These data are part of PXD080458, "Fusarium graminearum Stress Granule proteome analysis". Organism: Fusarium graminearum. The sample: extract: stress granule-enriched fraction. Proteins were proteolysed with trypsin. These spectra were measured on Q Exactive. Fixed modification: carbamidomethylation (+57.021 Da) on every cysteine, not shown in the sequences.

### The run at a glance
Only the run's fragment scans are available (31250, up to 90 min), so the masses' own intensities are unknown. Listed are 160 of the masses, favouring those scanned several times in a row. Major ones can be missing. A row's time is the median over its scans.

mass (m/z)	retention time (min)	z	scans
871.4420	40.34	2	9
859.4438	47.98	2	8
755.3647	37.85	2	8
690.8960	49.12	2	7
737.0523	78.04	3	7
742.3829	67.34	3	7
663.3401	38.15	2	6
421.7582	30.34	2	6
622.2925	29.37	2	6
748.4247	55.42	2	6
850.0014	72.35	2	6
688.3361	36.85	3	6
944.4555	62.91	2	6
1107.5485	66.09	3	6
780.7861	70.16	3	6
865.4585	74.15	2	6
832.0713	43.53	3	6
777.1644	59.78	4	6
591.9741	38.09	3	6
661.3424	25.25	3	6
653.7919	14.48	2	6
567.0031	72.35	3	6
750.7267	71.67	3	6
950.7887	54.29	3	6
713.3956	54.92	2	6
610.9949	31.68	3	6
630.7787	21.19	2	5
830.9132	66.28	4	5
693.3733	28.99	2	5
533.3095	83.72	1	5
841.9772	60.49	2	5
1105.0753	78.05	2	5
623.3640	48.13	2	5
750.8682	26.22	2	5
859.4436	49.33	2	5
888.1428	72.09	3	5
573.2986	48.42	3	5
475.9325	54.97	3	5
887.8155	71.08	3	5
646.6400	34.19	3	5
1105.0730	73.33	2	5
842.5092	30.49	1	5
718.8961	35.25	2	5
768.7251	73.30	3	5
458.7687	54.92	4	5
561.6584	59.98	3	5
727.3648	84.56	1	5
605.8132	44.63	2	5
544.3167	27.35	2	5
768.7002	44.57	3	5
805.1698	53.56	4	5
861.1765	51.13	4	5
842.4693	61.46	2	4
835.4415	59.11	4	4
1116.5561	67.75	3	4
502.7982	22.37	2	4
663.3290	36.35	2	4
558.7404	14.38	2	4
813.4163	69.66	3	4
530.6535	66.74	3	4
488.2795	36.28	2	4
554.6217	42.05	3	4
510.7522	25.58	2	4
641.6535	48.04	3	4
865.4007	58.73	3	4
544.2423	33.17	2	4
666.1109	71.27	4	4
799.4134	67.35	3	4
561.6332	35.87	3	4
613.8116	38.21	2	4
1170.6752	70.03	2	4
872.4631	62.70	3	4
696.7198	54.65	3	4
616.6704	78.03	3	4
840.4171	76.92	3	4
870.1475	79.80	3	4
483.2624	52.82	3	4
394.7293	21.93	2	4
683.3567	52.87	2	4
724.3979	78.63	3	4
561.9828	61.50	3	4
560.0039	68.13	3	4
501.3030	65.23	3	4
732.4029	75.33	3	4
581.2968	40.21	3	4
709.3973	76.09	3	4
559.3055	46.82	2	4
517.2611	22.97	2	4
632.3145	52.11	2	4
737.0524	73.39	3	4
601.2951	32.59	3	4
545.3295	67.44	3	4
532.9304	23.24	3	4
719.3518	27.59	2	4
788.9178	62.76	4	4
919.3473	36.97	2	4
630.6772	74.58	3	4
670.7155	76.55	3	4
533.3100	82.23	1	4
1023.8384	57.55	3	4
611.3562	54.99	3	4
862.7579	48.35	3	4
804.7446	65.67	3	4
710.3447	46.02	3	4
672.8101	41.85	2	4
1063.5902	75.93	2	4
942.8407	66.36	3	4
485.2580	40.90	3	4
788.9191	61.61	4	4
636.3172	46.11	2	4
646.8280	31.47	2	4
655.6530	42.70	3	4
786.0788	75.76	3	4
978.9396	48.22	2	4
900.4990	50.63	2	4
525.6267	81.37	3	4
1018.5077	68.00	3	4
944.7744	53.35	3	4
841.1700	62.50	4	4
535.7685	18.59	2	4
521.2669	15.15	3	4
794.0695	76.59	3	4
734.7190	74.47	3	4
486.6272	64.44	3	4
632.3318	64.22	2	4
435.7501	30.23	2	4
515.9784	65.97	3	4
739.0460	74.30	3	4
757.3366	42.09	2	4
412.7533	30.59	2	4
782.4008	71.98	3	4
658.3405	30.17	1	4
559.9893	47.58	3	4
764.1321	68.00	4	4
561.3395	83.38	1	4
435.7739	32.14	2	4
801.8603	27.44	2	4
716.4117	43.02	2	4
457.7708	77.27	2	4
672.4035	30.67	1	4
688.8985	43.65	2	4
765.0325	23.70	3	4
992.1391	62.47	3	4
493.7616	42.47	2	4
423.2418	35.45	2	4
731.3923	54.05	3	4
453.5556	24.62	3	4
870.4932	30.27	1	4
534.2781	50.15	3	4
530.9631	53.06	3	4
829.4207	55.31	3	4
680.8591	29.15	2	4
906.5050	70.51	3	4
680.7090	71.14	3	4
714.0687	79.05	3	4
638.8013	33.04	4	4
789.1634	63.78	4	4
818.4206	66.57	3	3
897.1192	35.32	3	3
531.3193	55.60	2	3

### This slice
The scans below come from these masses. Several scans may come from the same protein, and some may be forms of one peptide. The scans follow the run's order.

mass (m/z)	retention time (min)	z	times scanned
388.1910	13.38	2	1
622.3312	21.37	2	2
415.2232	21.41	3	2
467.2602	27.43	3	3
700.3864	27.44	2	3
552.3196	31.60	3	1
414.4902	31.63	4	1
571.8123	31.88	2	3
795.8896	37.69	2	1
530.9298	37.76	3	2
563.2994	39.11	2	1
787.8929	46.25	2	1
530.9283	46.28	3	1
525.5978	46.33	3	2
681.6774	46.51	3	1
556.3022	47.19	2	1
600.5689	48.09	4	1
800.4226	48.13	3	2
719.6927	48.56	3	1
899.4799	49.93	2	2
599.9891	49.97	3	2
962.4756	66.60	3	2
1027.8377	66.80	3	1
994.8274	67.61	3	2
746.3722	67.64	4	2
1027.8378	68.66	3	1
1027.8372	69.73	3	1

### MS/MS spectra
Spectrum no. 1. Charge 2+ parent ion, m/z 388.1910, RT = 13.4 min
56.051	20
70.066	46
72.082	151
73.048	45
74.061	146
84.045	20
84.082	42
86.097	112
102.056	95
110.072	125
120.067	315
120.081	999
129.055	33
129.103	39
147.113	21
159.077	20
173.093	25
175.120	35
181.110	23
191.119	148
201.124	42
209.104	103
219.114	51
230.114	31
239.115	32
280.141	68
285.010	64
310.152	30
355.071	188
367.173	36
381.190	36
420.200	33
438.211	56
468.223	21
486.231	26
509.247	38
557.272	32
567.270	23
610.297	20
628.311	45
Proposed sequence: FAAHTGAT (confidence 98%)
Peak identities: y1 120.067 | y5 486.231 | y6 557.272 | y7 628.311 | b2 219.114 | y1-18 102.056 | y2-18 173.093 | y3-18 230.114 | y5-18 468.223 | y7-18 610.297 | b6-18 567.270 | a2 191.119 | int TG 159.077 | int AH-28 181.110 | int AH 209.104 | int HT 239.115 | int AAH 280.141 | int AHT 310.152 | int AHTG 367.173 | int AAHT 381.190 | imm(T) 74.061 | imm(H) 110.072 | imm(F) 120.081

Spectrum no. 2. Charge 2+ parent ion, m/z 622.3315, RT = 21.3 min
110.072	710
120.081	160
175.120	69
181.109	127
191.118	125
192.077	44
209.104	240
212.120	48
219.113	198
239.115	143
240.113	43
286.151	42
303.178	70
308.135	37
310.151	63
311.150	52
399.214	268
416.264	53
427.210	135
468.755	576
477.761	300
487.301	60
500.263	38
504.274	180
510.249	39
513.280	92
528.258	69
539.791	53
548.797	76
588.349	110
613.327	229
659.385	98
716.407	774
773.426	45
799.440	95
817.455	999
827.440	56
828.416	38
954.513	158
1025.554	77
Compared with scan 1, this peptide measures about 468.28 Da heavier. Recurring here: that scan's b2. Shifted by that mass: that scan's y1 to 588.349 (y6 here), y5 to 954.513 (y10 here), y6 to 1025.554 (y11 here).
Proposed sequence: FAAHTGATAIAGR (confidence 99%)
Peak identities: y1 175.120 | y3 303.178 | y4 416.264 | y5 487.301 | y6 588.349 | y7 659.385 | y8 716.407 | y9 817.455 | y10 954.513 | y10^2+ 477.761 | y11 1025.554 | y11^2+ 513.280 | y12^2+ 548.797 | b2 219.113 | b4 427.210 | b5 528.258 | y3-17 286.151 | y9-18 799.440 | y10-18^2+ 468.755 | y11-18^2+ 504.274 | y12-18^2+ 539.791 | b5-18 510.249 | a2 191.118 | a4 399.214 | a5 500.263 | parent-18^2+ 613.327 | int AH-28 181.109 | int AH 209.104 | int HT 239.115 | int AHT 310.151 | imm(H) 110.072 | imm(F) 120.081

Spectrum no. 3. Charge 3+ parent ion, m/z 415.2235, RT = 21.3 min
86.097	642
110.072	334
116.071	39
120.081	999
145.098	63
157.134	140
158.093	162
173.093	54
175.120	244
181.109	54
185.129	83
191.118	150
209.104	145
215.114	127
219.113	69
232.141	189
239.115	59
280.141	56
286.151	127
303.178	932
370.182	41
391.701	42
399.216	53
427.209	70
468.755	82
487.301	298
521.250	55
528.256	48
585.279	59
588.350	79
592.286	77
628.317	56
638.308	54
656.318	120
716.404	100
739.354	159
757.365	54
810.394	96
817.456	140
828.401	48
The same neutral mass as scan 2, in a different charge state and at about the same time. The peaks in common include scan 2's b4, b5, y1, y3, y5, y6, y8 and y9.
Proposed sequence: FAAHTGATAIAGR (confidence 99%)
Peak identities: y1 175.120 | y2 232.141 | y3 303.178 | y5 487.301 | y6 588.350 | y8 716.404 | y9 817.456 | b2 219.113 | b4 427.209 | b5 528.256 | b6 585.279 | b7 656.318 | b8 757.365 | b9 828.401 | y1-17 158.093 | y2-17 215.114 | y3-17 286.151 | y10-18^2+ 468.755 | b7-18 638.308 | b8-18 739.354 | b8-18^2+ 370.182 | b9-18 810.394 | a2 191.118 | a4 399.216 | a7 628.317 | int AT-28 145.098 | int AI-28 157.134 | int AT 173.093 | int AH-28 181.109 | int AI 185.129 | int AH 209.104 | int HT 239.115 | int AAH 280.141 | imm(L/I) 86.097 | imm(H) 110.072 | imm(F) 120.081

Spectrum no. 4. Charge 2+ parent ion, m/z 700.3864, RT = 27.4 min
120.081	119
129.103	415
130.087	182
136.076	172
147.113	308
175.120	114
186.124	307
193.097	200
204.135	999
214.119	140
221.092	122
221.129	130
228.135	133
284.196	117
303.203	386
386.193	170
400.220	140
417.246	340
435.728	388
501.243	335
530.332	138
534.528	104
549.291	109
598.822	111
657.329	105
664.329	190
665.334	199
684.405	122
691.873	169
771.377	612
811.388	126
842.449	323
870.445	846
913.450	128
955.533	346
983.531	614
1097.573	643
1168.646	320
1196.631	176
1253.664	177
Proposed sequence: TRQDGVNVINVGK (confidence 99%)
Peak identities: y1 147.113 | y2 204.135 | y3 303.203 | y4 417.246 | y5 530.332 | b4 501.243 | b6 657.329 | b7 771.377 | b7^2+ 386.193 | b8 870.445 | b8^2+ 435.728 | b9 983.531 | b10 1097.573 | b10^2+ 549.291 | b11 1196.631 | b11^2+ 598.822 | b12 1253.664 | y1-18 129.103 | y1-17 130.087 | y2-18 186.124 | y4-17 400.220 | a8 842.449 | a9 955.533 | a11 1168.646 | parent-17^2+ 691.873 | int VN 214.119 | int IN 228.135

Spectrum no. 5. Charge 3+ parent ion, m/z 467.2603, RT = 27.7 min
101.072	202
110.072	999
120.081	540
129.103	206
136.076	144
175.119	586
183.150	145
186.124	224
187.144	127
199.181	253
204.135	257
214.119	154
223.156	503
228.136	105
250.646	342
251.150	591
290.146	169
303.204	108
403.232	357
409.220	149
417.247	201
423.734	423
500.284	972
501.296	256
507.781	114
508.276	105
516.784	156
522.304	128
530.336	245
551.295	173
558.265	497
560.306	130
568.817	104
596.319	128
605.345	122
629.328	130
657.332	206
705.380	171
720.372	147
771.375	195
Same neutral mass as scan 4, in a different charge state and at about the same time. Recurring here: scan 4's b6, b7, y2, y3, y4 and y5.
Proposed sequence: TRQDGVNVINVGK (confidence 99%)
Peak identities: y2 204.135 | y3 303.204 | y4 417.247 | y5 530.336 | y10^2+ 507.781 | b5 558.265 | b6 657.332 | b7 771.375 | y1-18 129.103 | y2-18 186.124 | imm(Q) 101.072

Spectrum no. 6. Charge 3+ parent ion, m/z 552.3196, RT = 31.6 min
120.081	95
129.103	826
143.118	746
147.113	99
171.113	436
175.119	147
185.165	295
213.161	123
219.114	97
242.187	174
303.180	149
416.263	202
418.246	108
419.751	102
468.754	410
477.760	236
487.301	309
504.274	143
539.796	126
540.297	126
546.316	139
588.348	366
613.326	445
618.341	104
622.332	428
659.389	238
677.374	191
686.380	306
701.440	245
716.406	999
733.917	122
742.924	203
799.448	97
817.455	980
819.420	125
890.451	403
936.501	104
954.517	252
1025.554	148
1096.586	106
Relative to scan 3, the neutral mass is about 411.29 Da heavier. Shared peaks include that scan's y1, y3, y5, y6, y8 and y9.
Proposed sequence: AVLKFAAHTGATAIAGR (confidence 99%)
Peak identities: y1 175.119 | y3 303.180 | y4 416.263 | y5 487.301 | y6 588.348 | y7 659.389 | y8 716.406 | y9 817.455 | y10 954.517 | y10^2+ 477.760 | y11 1025.554 | y12 1096.586 | y13^2+ 622.332 | y14^2+ 686.380 | y15^2+ 742.924 | b2 171.113 | b7 701.440 | b8^2+ 419.751 | y9-18 799.448 | y10-18 936.501 | y10-18^2+ 468.754 | y11-18^2+ 504.274 | y12-18^2+ 539.796 | y13-18^2+ 613.326 | y14-18^2+ 677.374 | y15-18^2+ 733.917 | a2 143.118 | parent-18^3+ 546.316 | int VL-28 185.165 | int VL 213.161 | int FA 219.114 | int LK 242.187 | int KFAA 418.246 | imm(F) 120.081 | y12-18^2+ isotope 540.297

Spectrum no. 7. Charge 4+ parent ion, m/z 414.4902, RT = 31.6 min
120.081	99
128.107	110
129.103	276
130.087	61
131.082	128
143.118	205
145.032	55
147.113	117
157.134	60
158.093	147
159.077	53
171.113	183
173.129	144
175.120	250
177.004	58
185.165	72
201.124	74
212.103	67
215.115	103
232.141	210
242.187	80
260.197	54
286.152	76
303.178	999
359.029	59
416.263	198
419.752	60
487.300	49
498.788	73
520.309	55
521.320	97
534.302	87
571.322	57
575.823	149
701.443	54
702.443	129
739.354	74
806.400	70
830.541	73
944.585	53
Same neutral mass as scan 6, in a different charge state and at about the same time. Recurring here: that scan's b2, b7, b8^2+, y1, y3, y4 and y5.
Proposed sequence: AVLKFAAHTGATAIAGR (confidence 99%)
Peak identities: y1 175.120 | y2 232.141 | y3 303.178 | y4 416.263 | y5 487.300 | b2 171.113 | b7 701.443 | b8^2+ 419.752 | b10^2+ 498.788 | b11^2+ 534.302 | y1-17 158.093 | y2-17 215.115 | y3-17 286.152 | y6-17 571.322 | b12-18^2+ 575.823 | a2 143.118 | int TG-28 131.082 | int TG 159.077 | int LK 242.187 | imm(F) 120.081

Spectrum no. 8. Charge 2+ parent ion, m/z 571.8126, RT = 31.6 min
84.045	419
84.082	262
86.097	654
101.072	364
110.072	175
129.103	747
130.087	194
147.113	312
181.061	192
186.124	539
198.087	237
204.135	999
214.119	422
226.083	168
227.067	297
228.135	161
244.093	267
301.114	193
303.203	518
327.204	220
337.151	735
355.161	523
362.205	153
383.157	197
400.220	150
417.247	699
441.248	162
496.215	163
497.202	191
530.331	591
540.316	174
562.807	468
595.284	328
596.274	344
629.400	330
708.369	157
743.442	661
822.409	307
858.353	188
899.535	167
Against scan 4, the neutral mass is about 257.15 Da lighter. Shared peaks include that scan's y1, y2, y3, y4 and y5. Shifted by that mass: scan 4's b4 to 244.093 (b2 here).
Proposed sequence: QDGVNVINVGK (confidence 99%)
Peak identities: y1 147.113 | y2 204.135 | y3 303.203 | y4 417.247 | y5 530.331 | y6 629.400 | y7 743.442 | y9 899.535 | b2 244.093 | b3 301.114 | y1-18 129.103 | y1-17 130.087 | y2-18 186.124 | y4-17 400.220 | b2-18 226.083 | b2-17 227.067 | b4-17 383.157 | b5-18 496.215 | b5-17 497.202 | b6-18 595.284 | b6-17 596.274 | b7-18 708.369 | b8-18 822.409 | a1 101.072 | parent-18^2+ 562.807 | int VN 214.119 | int IN 228.135 | int NVI 327.204 | int NVIN 441.248 | imm(Q-17) 84.045 | imm(K-17) 84.082 | imm(L/I) 86.097

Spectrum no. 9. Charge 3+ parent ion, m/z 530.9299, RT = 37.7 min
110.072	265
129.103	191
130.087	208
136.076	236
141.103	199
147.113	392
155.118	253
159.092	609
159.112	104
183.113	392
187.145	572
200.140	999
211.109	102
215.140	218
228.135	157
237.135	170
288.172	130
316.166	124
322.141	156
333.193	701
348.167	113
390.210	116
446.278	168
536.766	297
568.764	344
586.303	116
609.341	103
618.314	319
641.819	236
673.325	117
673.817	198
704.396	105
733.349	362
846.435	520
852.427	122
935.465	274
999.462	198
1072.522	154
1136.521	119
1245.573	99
Proposed sequence: NLQVHM(+15.99)ENYLWK (confidence 99%)
Peak identities: y1 147.113 | y2 333.193 | y3 446.278 | y4 609.341 | y6 852.427 | y7 999.462 | y8 1136.521 | y8^2+ 568.764 | b2 228.135 | y1-18 129.103 | y1-17 130.087 | y2-17 316.166 | y7-64 935.465 | y8-64 1072.522 | y8-64^2+ 536.766 | y10-18^2+ 673.325 | y10-17^2+ 673.817 | b2-17 211.109 | a2 200.140 | int VH 237.135 | imm(H) 110.072 | imm(Y) 136.076 | imm(W) 159.092

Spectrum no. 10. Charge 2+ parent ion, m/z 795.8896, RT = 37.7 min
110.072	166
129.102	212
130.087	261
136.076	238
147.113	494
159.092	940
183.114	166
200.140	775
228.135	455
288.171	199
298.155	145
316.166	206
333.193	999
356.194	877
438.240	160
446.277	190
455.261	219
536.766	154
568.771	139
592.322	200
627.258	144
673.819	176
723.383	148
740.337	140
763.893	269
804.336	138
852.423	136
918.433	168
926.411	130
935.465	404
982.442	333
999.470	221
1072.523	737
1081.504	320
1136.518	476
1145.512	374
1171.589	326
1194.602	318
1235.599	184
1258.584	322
Same neutral mass as scan 9, at another charge and at about the same time. The peaks in common include scan 9's b2, y1, y2, y3, y6, y7, y8 and y8^2+.
Proposed sequence: NLQVHM(+15.99)ENYLWK (confidence 99%)
Peak identities: y1 147.113 | y2 333.193 | y3 446.277 | y5 723.383 | y6 852.423 | y7 999.470 | y8 1136.518 | y8^2+ 568.771 | y9 1235.599 | b2 228.135 | b3 356.194 | b4 455.261 | b5 592.322 | b8 982.442 | b9 1145.512 | b10 1258.584 | y1-18 129.102 | y1-17 130.087 | y2-17 316.166 | y7-64 935.465 | y8-64 1072.523 | y8-64^2+ 536.766 | y9-64 1171.589 | y10-17^2+ 673.819 | b4-17 438.240 | b9-64 1081.504 | a2 200.140 | parent-64^2+ 763.893 | imm(H) 110.072 | imm(Y) 136.076 | imm(W) 159.092

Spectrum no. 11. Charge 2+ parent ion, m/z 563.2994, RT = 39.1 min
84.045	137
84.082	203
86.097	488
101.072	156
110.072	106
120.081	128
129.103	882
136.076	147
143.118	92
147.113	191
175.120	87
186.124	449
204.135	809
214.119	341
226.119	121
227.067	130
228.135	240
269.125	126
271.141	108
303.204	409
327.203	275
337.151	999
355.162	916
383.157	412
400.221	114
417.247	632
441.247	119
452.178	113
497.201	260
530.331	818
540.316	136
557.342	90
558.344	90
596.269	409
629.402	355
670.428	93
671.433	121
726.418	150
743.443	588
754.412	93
Compared with scan 8, the neutral mass is about 17.03 Da lighter. The peaks in common include that scan's y1, y2, y3, y4, y5, y6 and y7. Shifted by that mass: scan 8's b2 to 227.067.
Proposed sequence: (-17.03)-QDGVNVINVGK (confidence 99%)
Peak identities: y1 147.113 | y2 204.135 | y3 303.204 | y4 417.247 | y5 530.331 | y6 629.402 | y7 743.443 | b2 227.067 | b4 383.157 | b5 497.201 | b6 596.269 | y1-18 129.103 | y2-18 186.124 | y4-17 400.221 | y7-17 726.418 | a1 84.045 | a4 355.162 | int VN 214.119 | int IN 228.135 | int GVN 271.141 | int NVI 327.203 | int NVIN 441.247 | imm(K-17) 84.082 | imm(L/I) 86.097 | imm(Q) 101.072

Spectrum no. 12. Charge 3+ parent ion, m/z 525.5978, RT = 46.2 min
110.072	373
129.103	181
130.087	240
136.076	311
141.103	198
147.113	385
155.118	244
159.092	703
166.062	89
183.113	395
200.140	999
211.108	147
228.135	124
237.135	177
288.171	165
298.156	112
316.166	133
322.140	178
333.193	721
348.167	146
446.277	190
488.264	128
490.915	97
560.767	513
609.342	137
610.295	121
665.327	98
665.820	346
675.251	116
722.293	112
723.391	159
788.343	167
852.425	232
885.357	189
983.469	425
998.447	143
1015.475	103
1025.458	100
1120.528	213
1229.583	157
Relative to scan 10, this peptide measures about 15.99 Da lighter. Recurring here: that scan's b2, y1, y2, y3 and y6. Moved by the same mass, divided by the ion's charge: that scan's y7 to 983.469, y8 to 1120.528, y8^2+ to 560.767.
Proposed sequence: NLQVHMENYLWK (confidence 99%)
Peak identities: y1 147.113 | y2 333.193 | y3 446.277 | y4 609.342 | y6 852.425 | y7 983.469 | y8 1120.528 | y8^2+ 560.767 | y9^2+ 610.295 | b2 228.135 | y1-18 129.103 | y1-17 130.087 | y2-17 316.166 | y10-18^2+ 665.327 | y10-17^2+ 665.820 | b2-17 211.108 | a2 200.140 | int VH 237.135 | imm(H) 110.072 | imm(Y) 136.076 | imm(W) 159.092

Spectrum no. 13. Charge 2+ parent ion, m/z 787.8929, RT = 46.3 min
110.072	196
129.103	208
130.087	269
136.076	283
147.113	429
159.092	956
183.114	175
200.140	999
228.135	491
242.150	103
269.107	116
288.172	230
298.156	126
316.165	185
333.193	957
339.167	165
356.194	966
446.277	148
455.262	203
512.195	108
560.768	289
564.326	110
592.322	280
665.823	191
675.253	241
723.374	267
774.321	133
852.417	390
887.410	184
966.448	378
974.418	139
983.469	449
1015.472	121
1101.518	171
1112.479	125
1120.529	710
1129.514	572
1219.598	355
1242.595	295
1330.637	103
The same neutral mass as scan 12, in a different charge state and at about the same time. The peaks in common include scan 12's b2, y1, y2, y3, y7, y8 and y8^2+.
Proposed sequence: NLQVHMENYLWK (confidence 99%)
Peak identities: y1 147.113 | y2 333.193 | y3 446.277 | y7 983.469 | y8 1120.529 | y8^2+ 560.768 | y9 1219.598 | b2 228.135 | b3 356.194 | b4 455.262 | b5 592.322 | b8 966.448 | b9 1129.514 | b10 1242.595 | y1-18 129.103 | y1-17 130.087 | y2-17 316.165 | y10-17 1330.637 | y10-17^2+ 665.823 | b3-17 339.167 | b9-17 1112.479 | a2 200.140 | a5 564.326 | a9 1101.518 | int LQ 242.150 | int HM 269.107 | int HMEN 512.195 | imm(H) 110.072 | imm(Y) 136.076 | imm(W) 159.092

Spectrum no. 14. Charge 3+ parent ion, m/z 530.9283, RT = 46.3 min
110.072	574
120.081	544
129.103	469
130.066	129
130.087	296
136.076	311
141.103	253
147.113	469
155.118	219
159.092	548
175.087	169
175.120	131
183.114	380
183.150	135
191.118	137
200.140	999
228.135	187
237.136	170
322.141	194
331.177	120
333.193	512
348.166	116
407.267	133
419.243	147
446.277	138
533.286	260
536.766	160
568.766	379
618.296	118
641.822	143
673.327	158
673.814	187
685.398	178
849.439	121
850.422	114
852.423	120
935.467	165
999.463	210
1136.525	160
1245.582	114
The same neutral mass as scan 10, at another charge, but 9 min later. Recurring here: that scan's b2, y1, y2, y3, y6, y7, y8 and y8^2+.
Proposed sequence: NLQVHM(+15.99)ENYLWK (confidence 99%)
Peak identities: y1 147.113 | y2 333.193 | y3 446.277 | y6 852.423 | y7 999.463 | y8 1136.525 | y8^2+ 568.766 | y9^2+ 618.296 | b2 228.135 | y1-18 129.103 | y1-17 130.087 | y7-64 935.467 | y8-64^2+ 536.766 | y10-18^2+ 673.327 | y10-17^2+ 673.814 | a2 200.140 | int VH 237.136 | imm(H) 110.072 | imm(Y) 136.076 | imm(W) 159.092

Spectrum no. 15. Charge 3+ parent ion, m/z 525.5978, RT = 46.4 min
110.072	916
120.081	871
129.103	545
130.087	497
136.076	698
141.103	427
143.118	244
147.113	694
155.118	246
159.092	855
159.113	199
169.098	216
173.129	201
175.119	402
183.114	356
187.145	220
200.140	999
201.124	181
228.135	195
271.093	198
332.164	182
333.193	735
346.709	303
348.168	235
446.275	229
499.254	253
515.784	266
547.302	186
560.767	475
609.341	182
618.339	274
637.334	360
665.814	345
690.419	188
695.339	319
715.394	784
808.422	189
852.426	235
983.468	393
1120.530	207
The same precursor as scan 12 and at about the same time. The peaks in common include that scan's y1, y2, y3, y4, y6, y7, y8 and y8^2+.
Proposed sequence: NLQVHMENYLWK (confidence 99%)
Peak identities: y1 147.113 | y2 333.193 | y3 446.275 | y4 609.341 | y6 852.426 | y7 983.468 | y8 1120.530 | y8^2+ 560.767 | b2 228.135 | y1-18 129.103 | y1-17 130.087 | y10-17^2+ 665.814 | a2 200.140 | imm(H) 110.072 | imm(Y) 136.076 | imm(W) 159.092

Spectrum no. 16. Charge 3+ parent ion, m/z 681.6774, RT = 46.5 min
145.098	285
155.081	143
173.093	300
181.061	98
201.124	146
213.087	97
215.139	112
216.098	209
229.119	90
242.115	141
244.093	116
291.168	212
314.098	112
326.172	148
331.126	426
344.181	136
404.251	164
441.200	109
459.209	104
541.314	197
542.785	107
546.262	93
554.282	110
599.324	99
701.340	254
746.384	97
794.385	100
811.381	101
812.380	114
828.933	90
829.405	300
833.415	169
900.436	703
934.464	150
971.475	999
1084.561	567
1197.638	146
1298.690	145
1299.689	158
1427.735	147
Proposed sequence: ATSQDIETLLAAQCHLGSK (confidence 99%)
Peak identities: y3 291.168 | y4 404.251 | y5 541.314 | y6 701.340 | y7 829.405 | y8 900.436 | y9 971.475 | y10 1084.561 | y10^2+ 542.785 | y11 1197.638 | y11^2+ 599.324 | y12 1298.690 | y13 1427.735 | b2 173.093 | y7-18 811.381 | y7-17 812.380 | b2-18 155.081 | b3-18 242.115 | a2 145.098 | int DI-28 201.124 | int TL 215.139 | int SQ 216.098 | int DI 229.119 | int QD 244.093 | int IET-18 326.172 | int SQD 331.126 | int IET 344.181 | int DIET 459.209 | y12 isotope 1299.689

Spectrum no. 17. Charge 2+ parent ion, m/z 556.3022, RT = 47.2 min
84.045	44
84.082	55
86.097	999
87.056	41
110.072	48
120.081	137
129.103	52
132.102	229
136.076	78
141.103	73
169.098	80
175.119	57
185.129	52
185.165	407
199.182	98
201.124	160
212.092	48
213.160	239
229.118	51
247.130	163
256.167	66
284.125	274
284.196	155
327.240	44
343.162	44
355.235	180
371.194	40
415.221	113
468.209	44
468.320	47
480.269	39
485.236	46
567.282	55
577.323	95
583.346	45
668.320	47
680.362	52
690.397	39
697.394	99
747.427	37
Proposed sequence: VIAAIDNPADI (confidence 99%)
Peak identities: y1 132.102 | y2 247.130 | y4 415.221 | b2 213.160 | b3 284.196 | b4 355.235 | b5 468.320 | b6 583.346 | b7 697.394 | y2-18 229.118 | b7-17 680.362 | a2 185.165 | a4 327.240 | int PA-28 141.103 | int PA 169.098 | int IA 185.129 | int IAA 256.167 | int PAD 284.125 | int IDN 343.162 | int AAID 371.194 | imm(L/I) 86.097 | imm(N) 87.056

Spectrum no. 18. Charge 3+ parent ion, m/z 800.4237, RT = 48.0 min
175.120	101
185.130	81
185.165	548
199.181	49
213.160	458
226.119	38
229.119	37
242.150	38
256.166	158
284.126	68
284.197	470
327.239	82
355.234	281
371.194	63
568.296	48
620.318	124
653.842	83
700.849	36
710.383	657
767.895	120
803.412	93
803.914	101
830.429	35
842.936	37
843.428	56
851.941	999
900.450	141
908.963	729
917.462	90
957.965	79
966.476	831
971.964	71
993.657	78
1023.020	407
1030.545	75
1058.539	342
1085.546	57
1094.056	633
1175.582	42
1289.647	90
Against scan 17, the neutral mass is about 1287.66 Da heavier. Recurring here: scan 17's b2, b3 and b4.
Proposed sequence: VIAAIDNPADICVISARPYGQR (confidence 99%)
Peak identities: y1 175.120 | y5 620.318 | y11^2+ 653.842 | y12^2+ 710.383 | y13^2+ 767.895 | y14^2+ 803.412 | y15^2+ 851.941 | y16^2+ 908.963 | y17^2+ 966.476 | y18^2+ 1023.020 | y19^2+ 1058.539 | y20^2+ 1094.056 | b2 213.160 | b3 284.197 | b4 355.234 | y7-17 830.429 | y8-17 917.462 | y9-17 1030.545 | y11-17 1289.647 | y15-18^2+ 842.936 | y15-17^2+ 843.428 | y16-17^2+ 900.450 | y17-17^2+ 957.965 | y20-17^2+ 1085.546 | a2 185.165 | a4 327.239 | int IA 185.130 | int ID 229.119 | int IAA 256.166 | int PAD 284.126 | int AAID 371.194 | y14^2+ isotope 803.914

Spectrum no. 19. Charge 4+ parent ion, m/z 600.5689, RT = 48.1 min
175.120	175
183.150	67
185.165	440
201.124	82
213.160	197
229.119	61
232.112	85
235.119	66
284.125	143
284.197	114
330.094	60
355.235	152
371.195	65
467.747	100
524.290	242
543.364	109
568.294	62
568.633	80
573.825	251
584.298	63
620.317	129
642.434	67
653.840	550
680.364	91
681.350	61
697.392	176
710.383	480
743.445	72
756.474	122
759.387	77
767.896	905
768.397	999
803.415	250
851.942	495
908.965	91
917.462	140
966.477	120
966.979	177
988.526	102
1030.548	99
The same neutral mass as scan 18, in a different charge state and at about the same time. Shared peaks include scan 18's y5, y11^2+, y12^2+, y13^2+, y14^2+, y15^2+, y16^2+ and y17^2+.
Proposed sequence: VIAAIDNPADICVISARPYGQR (confidence 99%)
Peak identities: y1 175.120 | y5 620.317 | y8^2+ 467.747 | y9^2+ 524.290 | y10^2+ 573.825 | y11^2+ 653.840 | y12^2+ 710.383 | y13^2+ 767.896 | y14^2+ 803.415 | y15^2+ 851.942 | y15^3+ 568.294 | y16^2+ 908.965 | y17^2+ 966.477 | b2 213.160 | b3 284.197 | b4 355.235 | b7 697.392 | y6-17 759.387 | y8-17 917.462 | y9-17 1030.548 | b7-17 680.364 | a2 185.165 | int IS 201.124 | int ID 229.119 | int PAD 284.125 | int AAID 371.195 | y15^3+ isotope 568.633 | y13^2+ isotope 768.397 | y17^2+ isotope 966.979

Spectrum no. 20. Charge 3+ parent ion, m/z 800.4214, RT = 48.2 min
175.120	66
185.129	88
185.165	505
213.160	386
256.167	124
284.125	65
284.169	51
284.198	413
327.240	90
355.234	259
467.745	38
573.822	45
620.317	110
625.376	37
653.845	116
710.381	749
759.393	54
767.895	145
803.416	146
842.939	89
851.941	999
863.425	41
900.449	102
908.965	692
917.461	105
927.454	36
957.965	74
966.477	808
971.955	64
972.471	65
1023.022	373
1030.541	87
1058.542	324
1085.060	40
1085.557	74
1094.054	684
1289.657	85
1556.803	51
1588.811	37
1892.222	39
Same neutral mass as scan 19, at another charge and at about the same time. Recurring here: scan 19's y10^2+, y11^2+, y12^2+, y13^2+, y14^2+, y15^2+, y16^2+ and y17^2+.
Proposed sequence: VIAAIDNPADICVISARPYGQR (confidence 99%)
Peak identities: y1 175.120 | y5 620.317 | y8^2+ 467.745 | y10^2+ 573.822 | y11^2+ 653.845 | y12^2+ 710.381 | y13^2+ 767.895 | y14^2+ 803.416 | y15^2+ 851.941 | y16^2+ 908.965 | y17^2+ 966.477 | y18^2+ 1023.022 | y19^2+ 1058.542 | y20^2+ 1094.054 | b2 213.160 | b3 284.198 | b4 355.234 | y6-17 759.393 | y8-17 917.461 | y9-17 1030.541 | y11-17 1289.657 | y14-17 1588.811 | y15-18^2+ 842.939 | y16-17^2+ 900.449 | y17-17^2+ 957.965 | y20-18^2+ 1085.060 | a2 185.165 | a4 327.240 | int IA 185.129 | int IAA 256.167 | int PAD 284.125 | y20-18^2+ isotope 1085.557

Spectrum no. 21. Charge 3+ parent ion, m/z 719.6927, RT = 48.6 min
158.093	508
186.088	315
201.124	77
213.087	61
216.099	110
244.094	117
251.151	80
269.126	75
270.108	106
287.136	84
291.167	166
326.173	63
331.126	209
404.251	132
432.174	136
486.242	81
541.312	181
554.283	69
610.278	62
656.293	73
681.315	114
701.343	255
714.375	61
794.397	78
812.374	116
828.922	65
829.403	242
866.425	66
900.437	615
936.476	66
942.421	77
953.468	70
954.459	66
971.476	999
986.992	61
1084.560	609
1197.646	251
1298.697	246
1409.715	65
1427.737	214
Against scan 16, this peptide measures about 114.05 Da heavier. The peaks in common include scan 16's y6, y7, y8, y9, y10, y11, y12 and y13. Moved by the same mass: scan 16's b2 to 287.136 (b3 here).
Proposed sequence: NATSQDIETLLAAQCHLGSK (confidence 99%)
Peak identities: y3 291.167 | y4 404.251 | y5 541.312 | y6 701.343 | y7 829.403 | y8 900.437 | y9 971.476 | y9^2+ 486.242 | y10 1084.560 | y11 1197.646 | y12 1298.697 | y13 1427.737 | y13^2+ 714.375 | b2 186.088 | b3 287.136 | y7-17 812.374 | y9-18 953.468 | y13-18 1409.715 | b3-18 269.126 | b3-17 270.108 | b9-18 942.421 | a2 158.093 | int SQ 216.099 | int QD 244.094 | int HL 251.151 | int SQD 331.126 | int TSQD 432.174

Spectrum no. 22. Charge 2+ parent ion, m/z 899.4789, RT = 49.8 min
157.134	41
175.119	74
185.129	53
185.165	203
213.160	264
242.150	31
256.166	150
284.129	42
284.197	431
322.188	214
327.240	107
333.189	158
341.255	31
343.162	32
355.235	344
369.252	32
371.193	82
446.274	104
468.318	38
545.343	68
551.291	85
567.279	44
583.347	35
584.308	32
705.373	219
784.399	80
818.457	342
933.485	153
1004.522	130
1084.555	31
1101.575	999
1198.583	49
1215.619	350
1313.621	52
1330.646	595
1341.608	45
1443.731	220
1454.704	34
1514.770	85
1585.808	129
Compared with scan 20, this peptide measures about 601.30 Da lighter. Recurring here: that scan's b2, b3, b4 and y1. Shifted by that mass, divided by the ion's charge: that scan's y15^2+ to 551.291 (y10^2+ here).
Proposed sequence: VIAAIDNPADICVISAR (confidence 99%)
Peak identities: y1 175.119 | y3 333.189 | y4 446.274 | y5 545.343 | y6 705.373 | y7 818.457 | y8 933.485 | y9 1004.522 | y10 1101.575 | y10^2+ 551.291 | y11 1215.619 | y12 1330.646 | y13 1443.731 | y14 1514.770 | y15 1585.808 | b2 213.160 | b3 284.197 | b4 355.235 | b5 468.318 | b6 583.347 | y10-17 1084.555 | y11-17 1198.583 | y12-17 1313.621 | y15-18^2+ 784.399 | a2 185.165 | a4 327.240 | int IA-28 157.134 | int IA 185.129 | int IAA 256.166 | int IDN 343.162 | int IAAI 369.252 | int AAID 371.193

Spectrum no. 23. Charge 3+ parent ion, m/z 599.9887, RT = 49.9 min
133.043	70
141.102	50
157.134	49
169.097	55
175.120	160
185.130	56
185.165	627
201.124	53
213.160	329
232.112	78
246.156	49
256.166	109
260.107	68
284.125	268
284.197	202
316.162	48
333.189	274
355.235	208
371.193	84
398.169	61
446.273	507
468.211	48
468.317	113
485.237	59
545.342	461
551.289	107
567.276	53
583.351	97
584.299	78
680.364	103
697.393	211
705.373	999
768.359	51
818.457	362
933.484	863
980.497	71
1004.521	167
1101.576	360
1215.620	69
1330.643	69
Same neutral mass as scan 22, at another charge and at about the same time. The peaks in common include that scan's y6, y7, y8, y9, y10, y10^2+, y11 and y12.
Proposed sequence: VIAAIDNPADICVISAR (confidence 99%)
Peak identities: y1 175.120 | y2 246.156 | y3 333.189 | y4 446.273 | y5 545.342 | y6 705.373 | y7 818.457 | y8 933.484 | y9 1004.521 | y10 1101.576 | y10^2+ 551.289 | y11 1215.620 | y12 1330.643 | b2 213.160 | b3 284.197 | b4 355.235 | b5 468.317 | b6 583.351 | b7 697.393 | y3-17 316.162 | b7-17 680.364 | a2 185.165 | int PA-28 141.102 | int IA-28 157.134 | int PA 169.097 | int IA 185.130 | int IS 201.124 | int CV-28 232.112 | int IAA 256.166 | int CV 260.107 | int PAD 284.125 | int AAID 371.193 | int DNPA 398.169 | imm(C(cam)) 133.043

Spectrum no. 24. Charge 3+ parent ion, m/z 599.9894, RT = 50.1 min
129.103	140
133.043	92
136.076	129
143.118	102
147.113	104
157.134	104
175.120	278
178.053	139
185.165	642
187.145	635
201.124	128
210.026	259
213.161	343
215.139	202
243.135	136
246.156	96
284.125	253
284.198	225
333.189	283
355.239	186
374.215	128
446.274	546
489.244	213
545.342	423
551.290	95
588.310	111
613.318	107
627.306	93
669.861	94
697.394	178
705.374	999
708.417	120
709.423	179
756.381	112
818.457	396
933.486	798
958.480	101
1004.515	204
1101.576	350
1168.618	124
The same precursor as scan 23 and at about the same time. Shared peaks include scan 23's y4, y5, y6, y7, y8, y9, y10 and y10^2+.
Proposed sequence: VIAAIDNPADICVISAR (confidence 99%)
Peak identities: y1 175.120 | y2 246.156 | y3 333.189 | y4 446.274 | y5 545.342 | y6 705.374 | y7 818.457 | y8 933.486 | y9 1004.515 | y10 1101.576 | y10^2+ 551.290 | b2 213.161 | b3 284.198 | b4 355.239 | b7 697.394 | a2 185.165 | int IS 201.124 | int PAD 284.125 | imm(C(cam)) 133.043

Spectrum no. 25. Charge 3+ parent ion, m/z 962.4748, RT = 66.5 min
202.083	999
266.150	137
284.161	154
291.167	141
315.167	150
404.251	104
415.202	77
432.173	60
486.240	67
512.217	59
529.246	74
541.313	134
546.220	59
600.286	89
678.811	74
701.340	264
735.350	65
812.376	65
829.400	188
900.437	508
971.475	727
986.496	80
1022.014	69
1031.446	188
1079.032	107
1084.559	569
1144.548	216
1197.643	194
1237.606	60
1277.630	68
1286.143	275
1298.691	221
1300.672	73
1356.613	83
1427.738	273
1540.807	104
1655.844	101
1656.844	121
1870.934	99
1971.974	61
Compared with scan 21, this peptide measures about 728.35 Da heavier. The peaks in common include that scan's y7, y8, y9, y9^2+, y10, y11, y12 and y13.
Proposed sequence: SNLPSVMNATSQDIETLLAAQCHLGSK (confidence 99%)
Peak identities: y3 291.167 | y4 404.251 | y5 541.313 | y6 701.340 | y7 829.400 | y7^2+ 415.202 | y8 900.437 | y9 971.475 | y9^2+ 486.240 | y10 1084.559 | y11 1197.643 | y12 1298.691 | y13 1427.738 | y14 1540.807 | y15 1655.844 | y17 1870.934 | y18 1971.974 | y18^2+ 986.496 | y19^2+ 1022.014 | y20^2+ 1079.032 | y21^2+ 1144.548 | y23^2+ 1237.606 | y24^2+ 1286.143 | b2 202.083 | b3 315.167 | y7-17 812.376 | y24-17^2+ 1277.630 | int PSV-18 266.150 | int PSV 284.161 | int TSQD 432.173 | int PSVMN 529.246 | int PSVMNA 600.286 | y15 isotope 1656.844

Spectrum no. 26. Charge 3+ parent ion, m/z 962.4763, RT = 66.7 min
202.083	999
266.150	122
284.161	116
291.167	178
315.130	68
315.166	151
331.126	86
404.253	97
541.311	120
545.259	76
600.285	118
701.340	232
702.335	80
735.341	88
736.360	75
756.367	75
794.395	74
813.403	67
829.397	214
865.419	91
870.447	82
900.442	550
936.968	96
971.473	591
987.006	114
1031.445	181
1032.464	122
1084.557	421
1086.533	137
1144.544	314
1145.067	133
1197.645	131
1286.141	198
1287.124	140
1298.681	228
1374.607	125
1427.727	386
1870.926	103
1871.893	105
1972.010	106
Same precursor as scan 25 and at about the same time. The peaks in common include scan 25's y10, y11, y12, y13, y17, y18, y21^2+ and y24^2+.
Proposed sequence: SNLPSVMNATSQDIETLLAAQCHLGSK (confidence 99%)
Peak identities: y3 291.167 | y4 404.253 | y5 541.311 | y6 701.340 | y7 829.397 | y8 900.442 | y9 971.473 | y10 1084.557 | y11 1197.645 | y12 1298.681 | y13 1427.727 | y17 1870.926 | y18 1972.010 | y21^2+ 1144.544 | y24^2+ 1286.141 | b2 202.083 | b3 315.166 | int PSV-18 266.150 | int PSV 284.161 | int SQD 331.126 | int PSVMNA 600.285

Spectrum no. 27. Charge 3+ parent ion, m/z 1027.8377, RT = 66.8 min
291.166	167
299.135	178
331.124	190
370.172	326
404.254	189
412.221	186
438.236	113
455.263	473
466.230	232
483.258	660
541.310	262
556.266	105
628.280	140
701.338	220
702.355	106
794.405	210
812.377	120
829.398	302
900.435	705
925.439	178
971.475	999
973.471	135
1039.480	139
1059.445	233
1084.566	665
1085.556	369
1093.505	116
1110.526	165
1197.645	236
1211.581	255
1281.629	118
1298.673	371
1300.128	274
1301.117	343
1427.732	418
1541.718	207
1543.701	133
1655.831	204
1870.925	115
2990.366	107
Against scan 26, this peptide measures about 196.08 Da heavier. The peaks in common include scan 26's y7, y8, y9, y10, y11, y12, y13 and y17.
Proposed sequence: APSNLPS(+27.99)VMNATSQDIETLLAAQCHLGSK (confidence 85%)
Peak identities: y3 291.166 | y4 404.254 | y5 541.310 | y6 701.338 | y7 829.398 | y8 900.435 | y9 971.475 | y10 1084.566 | y11 1197.645 | y12 1298.673 | y13 1427.732 | y15 1655.831 | y17 1870.925 | y24^2+ 1300.128 | b4 370.172 | b5 483.258 | b8 794.405 | b9 925.439 | b10 1039.480 | b11 1110.526 | b12 1211.581 | y7-17 812.377 | b5-17 466.230 | b11-17 1093.505 | a5 455.263 | int PSN 299.135 | int SQD 331.124 | int PSNL 412.221 | int PS(+27.99)VMNA 628.280

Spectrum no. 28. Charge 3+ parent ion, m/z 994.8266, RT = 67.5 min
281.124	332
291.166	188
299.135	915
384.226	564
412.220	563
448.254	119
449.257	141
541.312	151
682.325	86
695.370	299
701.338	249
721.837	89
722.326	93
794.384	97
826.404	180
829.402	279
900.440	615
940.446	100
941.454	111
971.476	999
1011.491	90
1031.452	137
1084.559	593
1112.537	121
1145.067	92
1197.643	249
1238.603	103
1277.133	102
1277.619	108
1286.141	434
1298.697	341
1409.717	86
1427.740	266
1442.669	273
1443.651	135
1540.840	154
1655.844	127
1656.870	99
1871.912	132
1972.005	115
Relative to scan 26, this peptide measures about 97.05 Da heavier. Shared peaks include scan 26's y8, y9, y10, y11, y12, y13, y18 and y24^2+. Shifted by that mass: scan 26's b2 to 299.135 (b3 here), b3 to 412.220 (b4 here).
Proposed sequence: PSNLPSVMNATSQDIETLLAAQCHLGSK (confidence 99%)
Peak identities: y3 291.166 | y5 541.312 | y6 701.338 | y7 829.402 | y8 900.440 | y9 971.476 | y10 1084.559 | y11 1197.643 | y12 1298.697 | y13 1427.740 | y14 1540.840 | y15 1655.844 | y18 1972.005 | y24^2+ 1286.141 | b3 299.135 | b4 412.220 | b7 695.370 | b8 826.404 | b9 940.446 | b10 1011.491 | b11 1112.537 | b14 1442.669 | y13-18 1409.717 | y24-18^2+ 1277.133 | y24-17^2+ 1277.619 | b3-18 281.124 | a4 384.226 | b9 isotope 941.454

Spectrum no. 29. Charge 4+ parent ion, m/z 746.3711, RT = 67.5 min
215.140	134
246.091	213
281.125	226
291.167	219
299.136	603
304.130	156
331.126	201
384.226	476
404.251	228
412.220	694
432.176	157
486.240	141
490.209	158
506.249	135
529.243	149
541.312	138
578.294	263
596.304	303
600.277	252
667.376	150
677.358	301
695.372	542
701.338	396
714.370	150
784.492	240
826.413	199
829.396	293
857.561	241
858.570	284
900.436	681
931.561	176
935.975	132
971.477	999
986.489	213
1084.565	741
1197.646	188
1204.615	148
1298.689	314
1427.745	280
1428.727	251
Same neutral mass as scan 28, at another charge and at about the same time. Recurring here: that scan's y6, y7, y8, y9, y10, y11, y12 and y13.
Proposed sequence: PSNLPSVMNATSQDIETLLAAQCHLGSK (confidence 99%)
Peak identities: y3 291.167 | y4 404.251 | y5 541.312 | y6 701.338 | y7 829.396 | y8 900.436 | y9 971.477 | y9^2+ 486.240 | y10 1084.565 | y11 1197.646 | y12 1298.689 | y13 1427.745 | y13^2+ 714.370 | y17^2+ 935.975 | y18^2+ 986.489 | b3 299.136 | b4 412.220 | b6 596.304 | b7 695.372 | b8 826.413 | b3-18 281.125 | b6-18 578.294 | b7-18 677.358 | a4 384.226 | a7 667.376 | int TL 215.140 | int MN 246.091 | int SQD 331.126 | int TSQD 432.176 | int PSVMN 529.243 | int PSVMNA 600.277

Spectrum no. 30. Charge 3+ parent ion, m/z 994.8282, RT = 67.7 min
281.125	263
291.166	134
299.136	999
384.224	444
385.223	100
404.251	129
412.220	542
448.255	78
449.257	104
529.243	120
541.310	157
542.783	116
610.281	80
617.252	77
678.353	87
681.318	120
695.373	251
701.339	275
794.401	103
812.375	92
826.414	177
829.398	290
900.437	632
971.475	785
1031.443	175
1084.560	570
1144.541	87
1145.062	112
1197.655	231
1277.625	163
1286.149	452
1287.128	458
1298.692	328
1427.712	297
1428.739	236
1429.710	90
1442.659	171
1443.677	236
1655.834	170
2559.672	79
Same precursor as scan 28 and at about the same time. Shared peaks include scan 28's y5, y6, y7, y8, y9, y10, y12 and y15.
Proposed sequence: PSNLPSVMNATSQDIETLLAAQCHLGSK (confidence 99%)
Peak identities: y3 291.166 | y4 404.251 | y5 541.310 | y6 701.339 | y7 829.398 | y8 900.437 | y9 971.475 | y10 1084.560 | y10^2+ 542.783 | y12 1298.692 | y15 1655.834 | b3 299.136 | b4 412.220 | b7 695.373 | b8 826.414 | b14 1442.659 | y7-17 812.375 | y24-17^2+ 1277.625 | b3-18 281.125 | b7-17 678.353 | a4 384.224 | int PSVMN 529.243

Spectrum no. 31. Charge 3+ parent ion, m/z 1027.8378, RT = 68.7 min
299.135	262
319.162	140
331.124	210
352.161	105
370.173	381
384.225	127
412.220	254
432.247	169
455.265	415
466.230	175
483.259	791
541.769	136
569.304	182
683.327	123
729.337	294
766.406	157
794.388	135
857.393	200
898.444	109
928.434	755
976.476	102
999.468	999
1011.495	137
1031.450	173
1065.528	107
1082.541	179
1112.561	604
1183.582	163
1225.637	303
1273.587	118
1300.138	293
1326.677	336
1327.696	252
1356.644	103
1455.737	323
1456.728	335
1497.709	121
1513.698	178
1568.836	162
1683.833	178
The same precursor as scan 27, but 2 min later. A modification may sit on another residue here, which would move the fragments between the two sites. Recurring here: that scan's b4, b5 and y24^2+.
Proposed sequence: APSNLPSVMNATSQDIETLLAAQCHLGS(+27.99)K (confidence 85%)
Peak identities: y3 319.162 | y4 432.247 | y5 569.304 | y6 729.337 | y7 857.393 | y8 928.434 | y9 999.468 | y10 1112.561 | y11 1225.637 | y12 1326.677 | y13 1455.737 | y14 1568.836 | y15 1683.833 | y24^2+ 1300.138 | b4 370.173 | b5 483.259 | b8 766.406 | b10 1011.495 | b11 1082.541 | b12 1183.582 | b15 1513.698 | b4-18 352.161 | b5-17 466.230 | a5 455.265 | int PSN 299.135 | int SQD 331.124 | int LAAQ 384.225 | int PSNL 412.220 | y13 isotope 1456.728

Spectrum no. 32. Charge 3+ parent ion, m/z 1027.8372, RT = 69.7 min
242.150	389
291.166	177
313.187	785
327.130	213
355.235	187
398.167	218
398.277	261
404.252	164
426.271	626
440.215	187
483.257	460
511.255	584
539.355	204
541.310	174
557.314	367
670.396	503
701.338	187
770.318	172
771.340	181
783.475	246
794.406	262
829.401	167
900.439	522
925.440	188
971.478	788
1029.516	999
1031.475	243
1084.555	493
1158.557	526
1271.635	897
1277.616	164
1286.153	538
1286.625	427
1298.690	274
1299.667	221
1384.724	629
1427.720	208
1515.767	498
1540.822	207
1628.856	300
The same precursor as scan 27, but 3 min later. A modification may sit on another residue here, which would move the fragments between the two sites. Recurring here: scan 27's y5, y6, y7, y8, y9, y10, y12 and y13.
Proposed sequence: APS(+27.99)NLPSVMNATSQDIETLLAAQCHLGSK (confidence 85%)
Peak identities: y3 291.166 | y4 404.252 | y5 541.310 | y6 701.338 | y7 829.401 | y8 900.439 | y9 971.478 | y10 1084.555 | y12 1298.690 | y13 1427.720 | y14 1540.822 | b4 398.167 | b5 511.255 | b8 794.406 | b9 925.440 | y24-17^2+ 1277.616 | a5 483.257 | int PS(+27.99)N 327.130 | int PS(+27.99)NL 440.215

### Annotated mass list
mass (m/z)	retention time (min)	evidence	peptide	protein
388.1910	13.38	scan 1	FAAHTGAT	RPS0
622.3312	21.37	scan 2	FAAHTGATAIAGR	RPS0
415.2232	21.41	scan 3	FAAHTGATAIAGR	RPS0
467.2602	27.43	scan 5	TRQDGVNVINVGK	RPS0
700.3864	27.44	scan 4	TRQDGVNVINVGK	RPS0
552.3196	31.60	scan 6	AVLKFAAHTGATAIAGR	RPS0
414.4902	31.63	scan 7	AVLKFAAHTGATAIAGR	RPS0
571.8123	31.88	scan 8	QDGVNVINVGK	RPS0
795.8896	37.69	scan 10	NLQVHM(+15.99)ENYLWK	RPS0
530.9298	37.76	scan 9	NLQVHM(+15.99)ENYLWK	RPS0
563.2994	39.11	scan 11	(-17.03)-QDGVNVINVGK	RPS0
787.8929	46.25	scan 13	NLQVHMENYLWK	RPS0
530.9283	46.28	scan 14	NLQVHM(+15.99)ENYLWK	RPS0
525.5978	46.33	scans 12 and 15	NLQVHMENYLWK	RPS0
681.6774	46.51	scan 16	ATSQDIETLLAAQCHLGSK	RPS0
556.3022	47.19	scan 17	VIAAIDNPADI	RPS0
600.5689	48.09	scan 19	VIAAIDNPADICVISARPYGQR	RPS0
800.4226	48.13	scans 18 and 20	VIAAIDNPADICVISARPYGQR	RPS0
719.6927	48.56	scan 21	NATSQDIETLLAAQCHLGSK	RPS0
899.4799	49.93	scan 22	VIAAIDNPADICVISAR	RPS0
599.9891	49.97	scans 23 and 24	VIAAIDNPADICVISAR	RPS0
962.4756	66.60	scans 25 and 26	SNLPSVMNATSQDIETLLAAQCHLGSK	RPS0
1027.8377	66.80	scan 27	APSNLPS(+27.99)VMNATSQDIETLLAAQCHLGSK	RPS0
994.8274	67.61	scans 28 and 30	PSNLPSVMNATSQDIETLLAAQCHLGSK	RPS0
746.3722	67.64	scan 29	PSNLPSVMNATSQDIETLLAAQCHLGSK	RPS0
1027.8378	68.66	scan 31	APSNLPSVMNATSQDIETLLAAQCHLGS(+27.99)K	RPS0
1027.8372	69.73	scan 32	APS(+27.99)NLPSVMNATSQDIETLLAAQCHLGSK	RPS0

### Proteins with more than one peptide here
- Scans 1, 2, 3, 4, 5, 6, 7, 8, 9, 10, 11, 12, 13, 14, 15, 16, 17, 18, 19, 20, 21, 22, 23, 24, 25, 26, 27, 28, 29, 30, 31 and 32: 14 peptides of Small ribosomal subunit protein uS2 (RPS0, A0A2H3HG08, Gibberella zeae). These scans cover residues 2-55 and 66-104 of its 294 residues.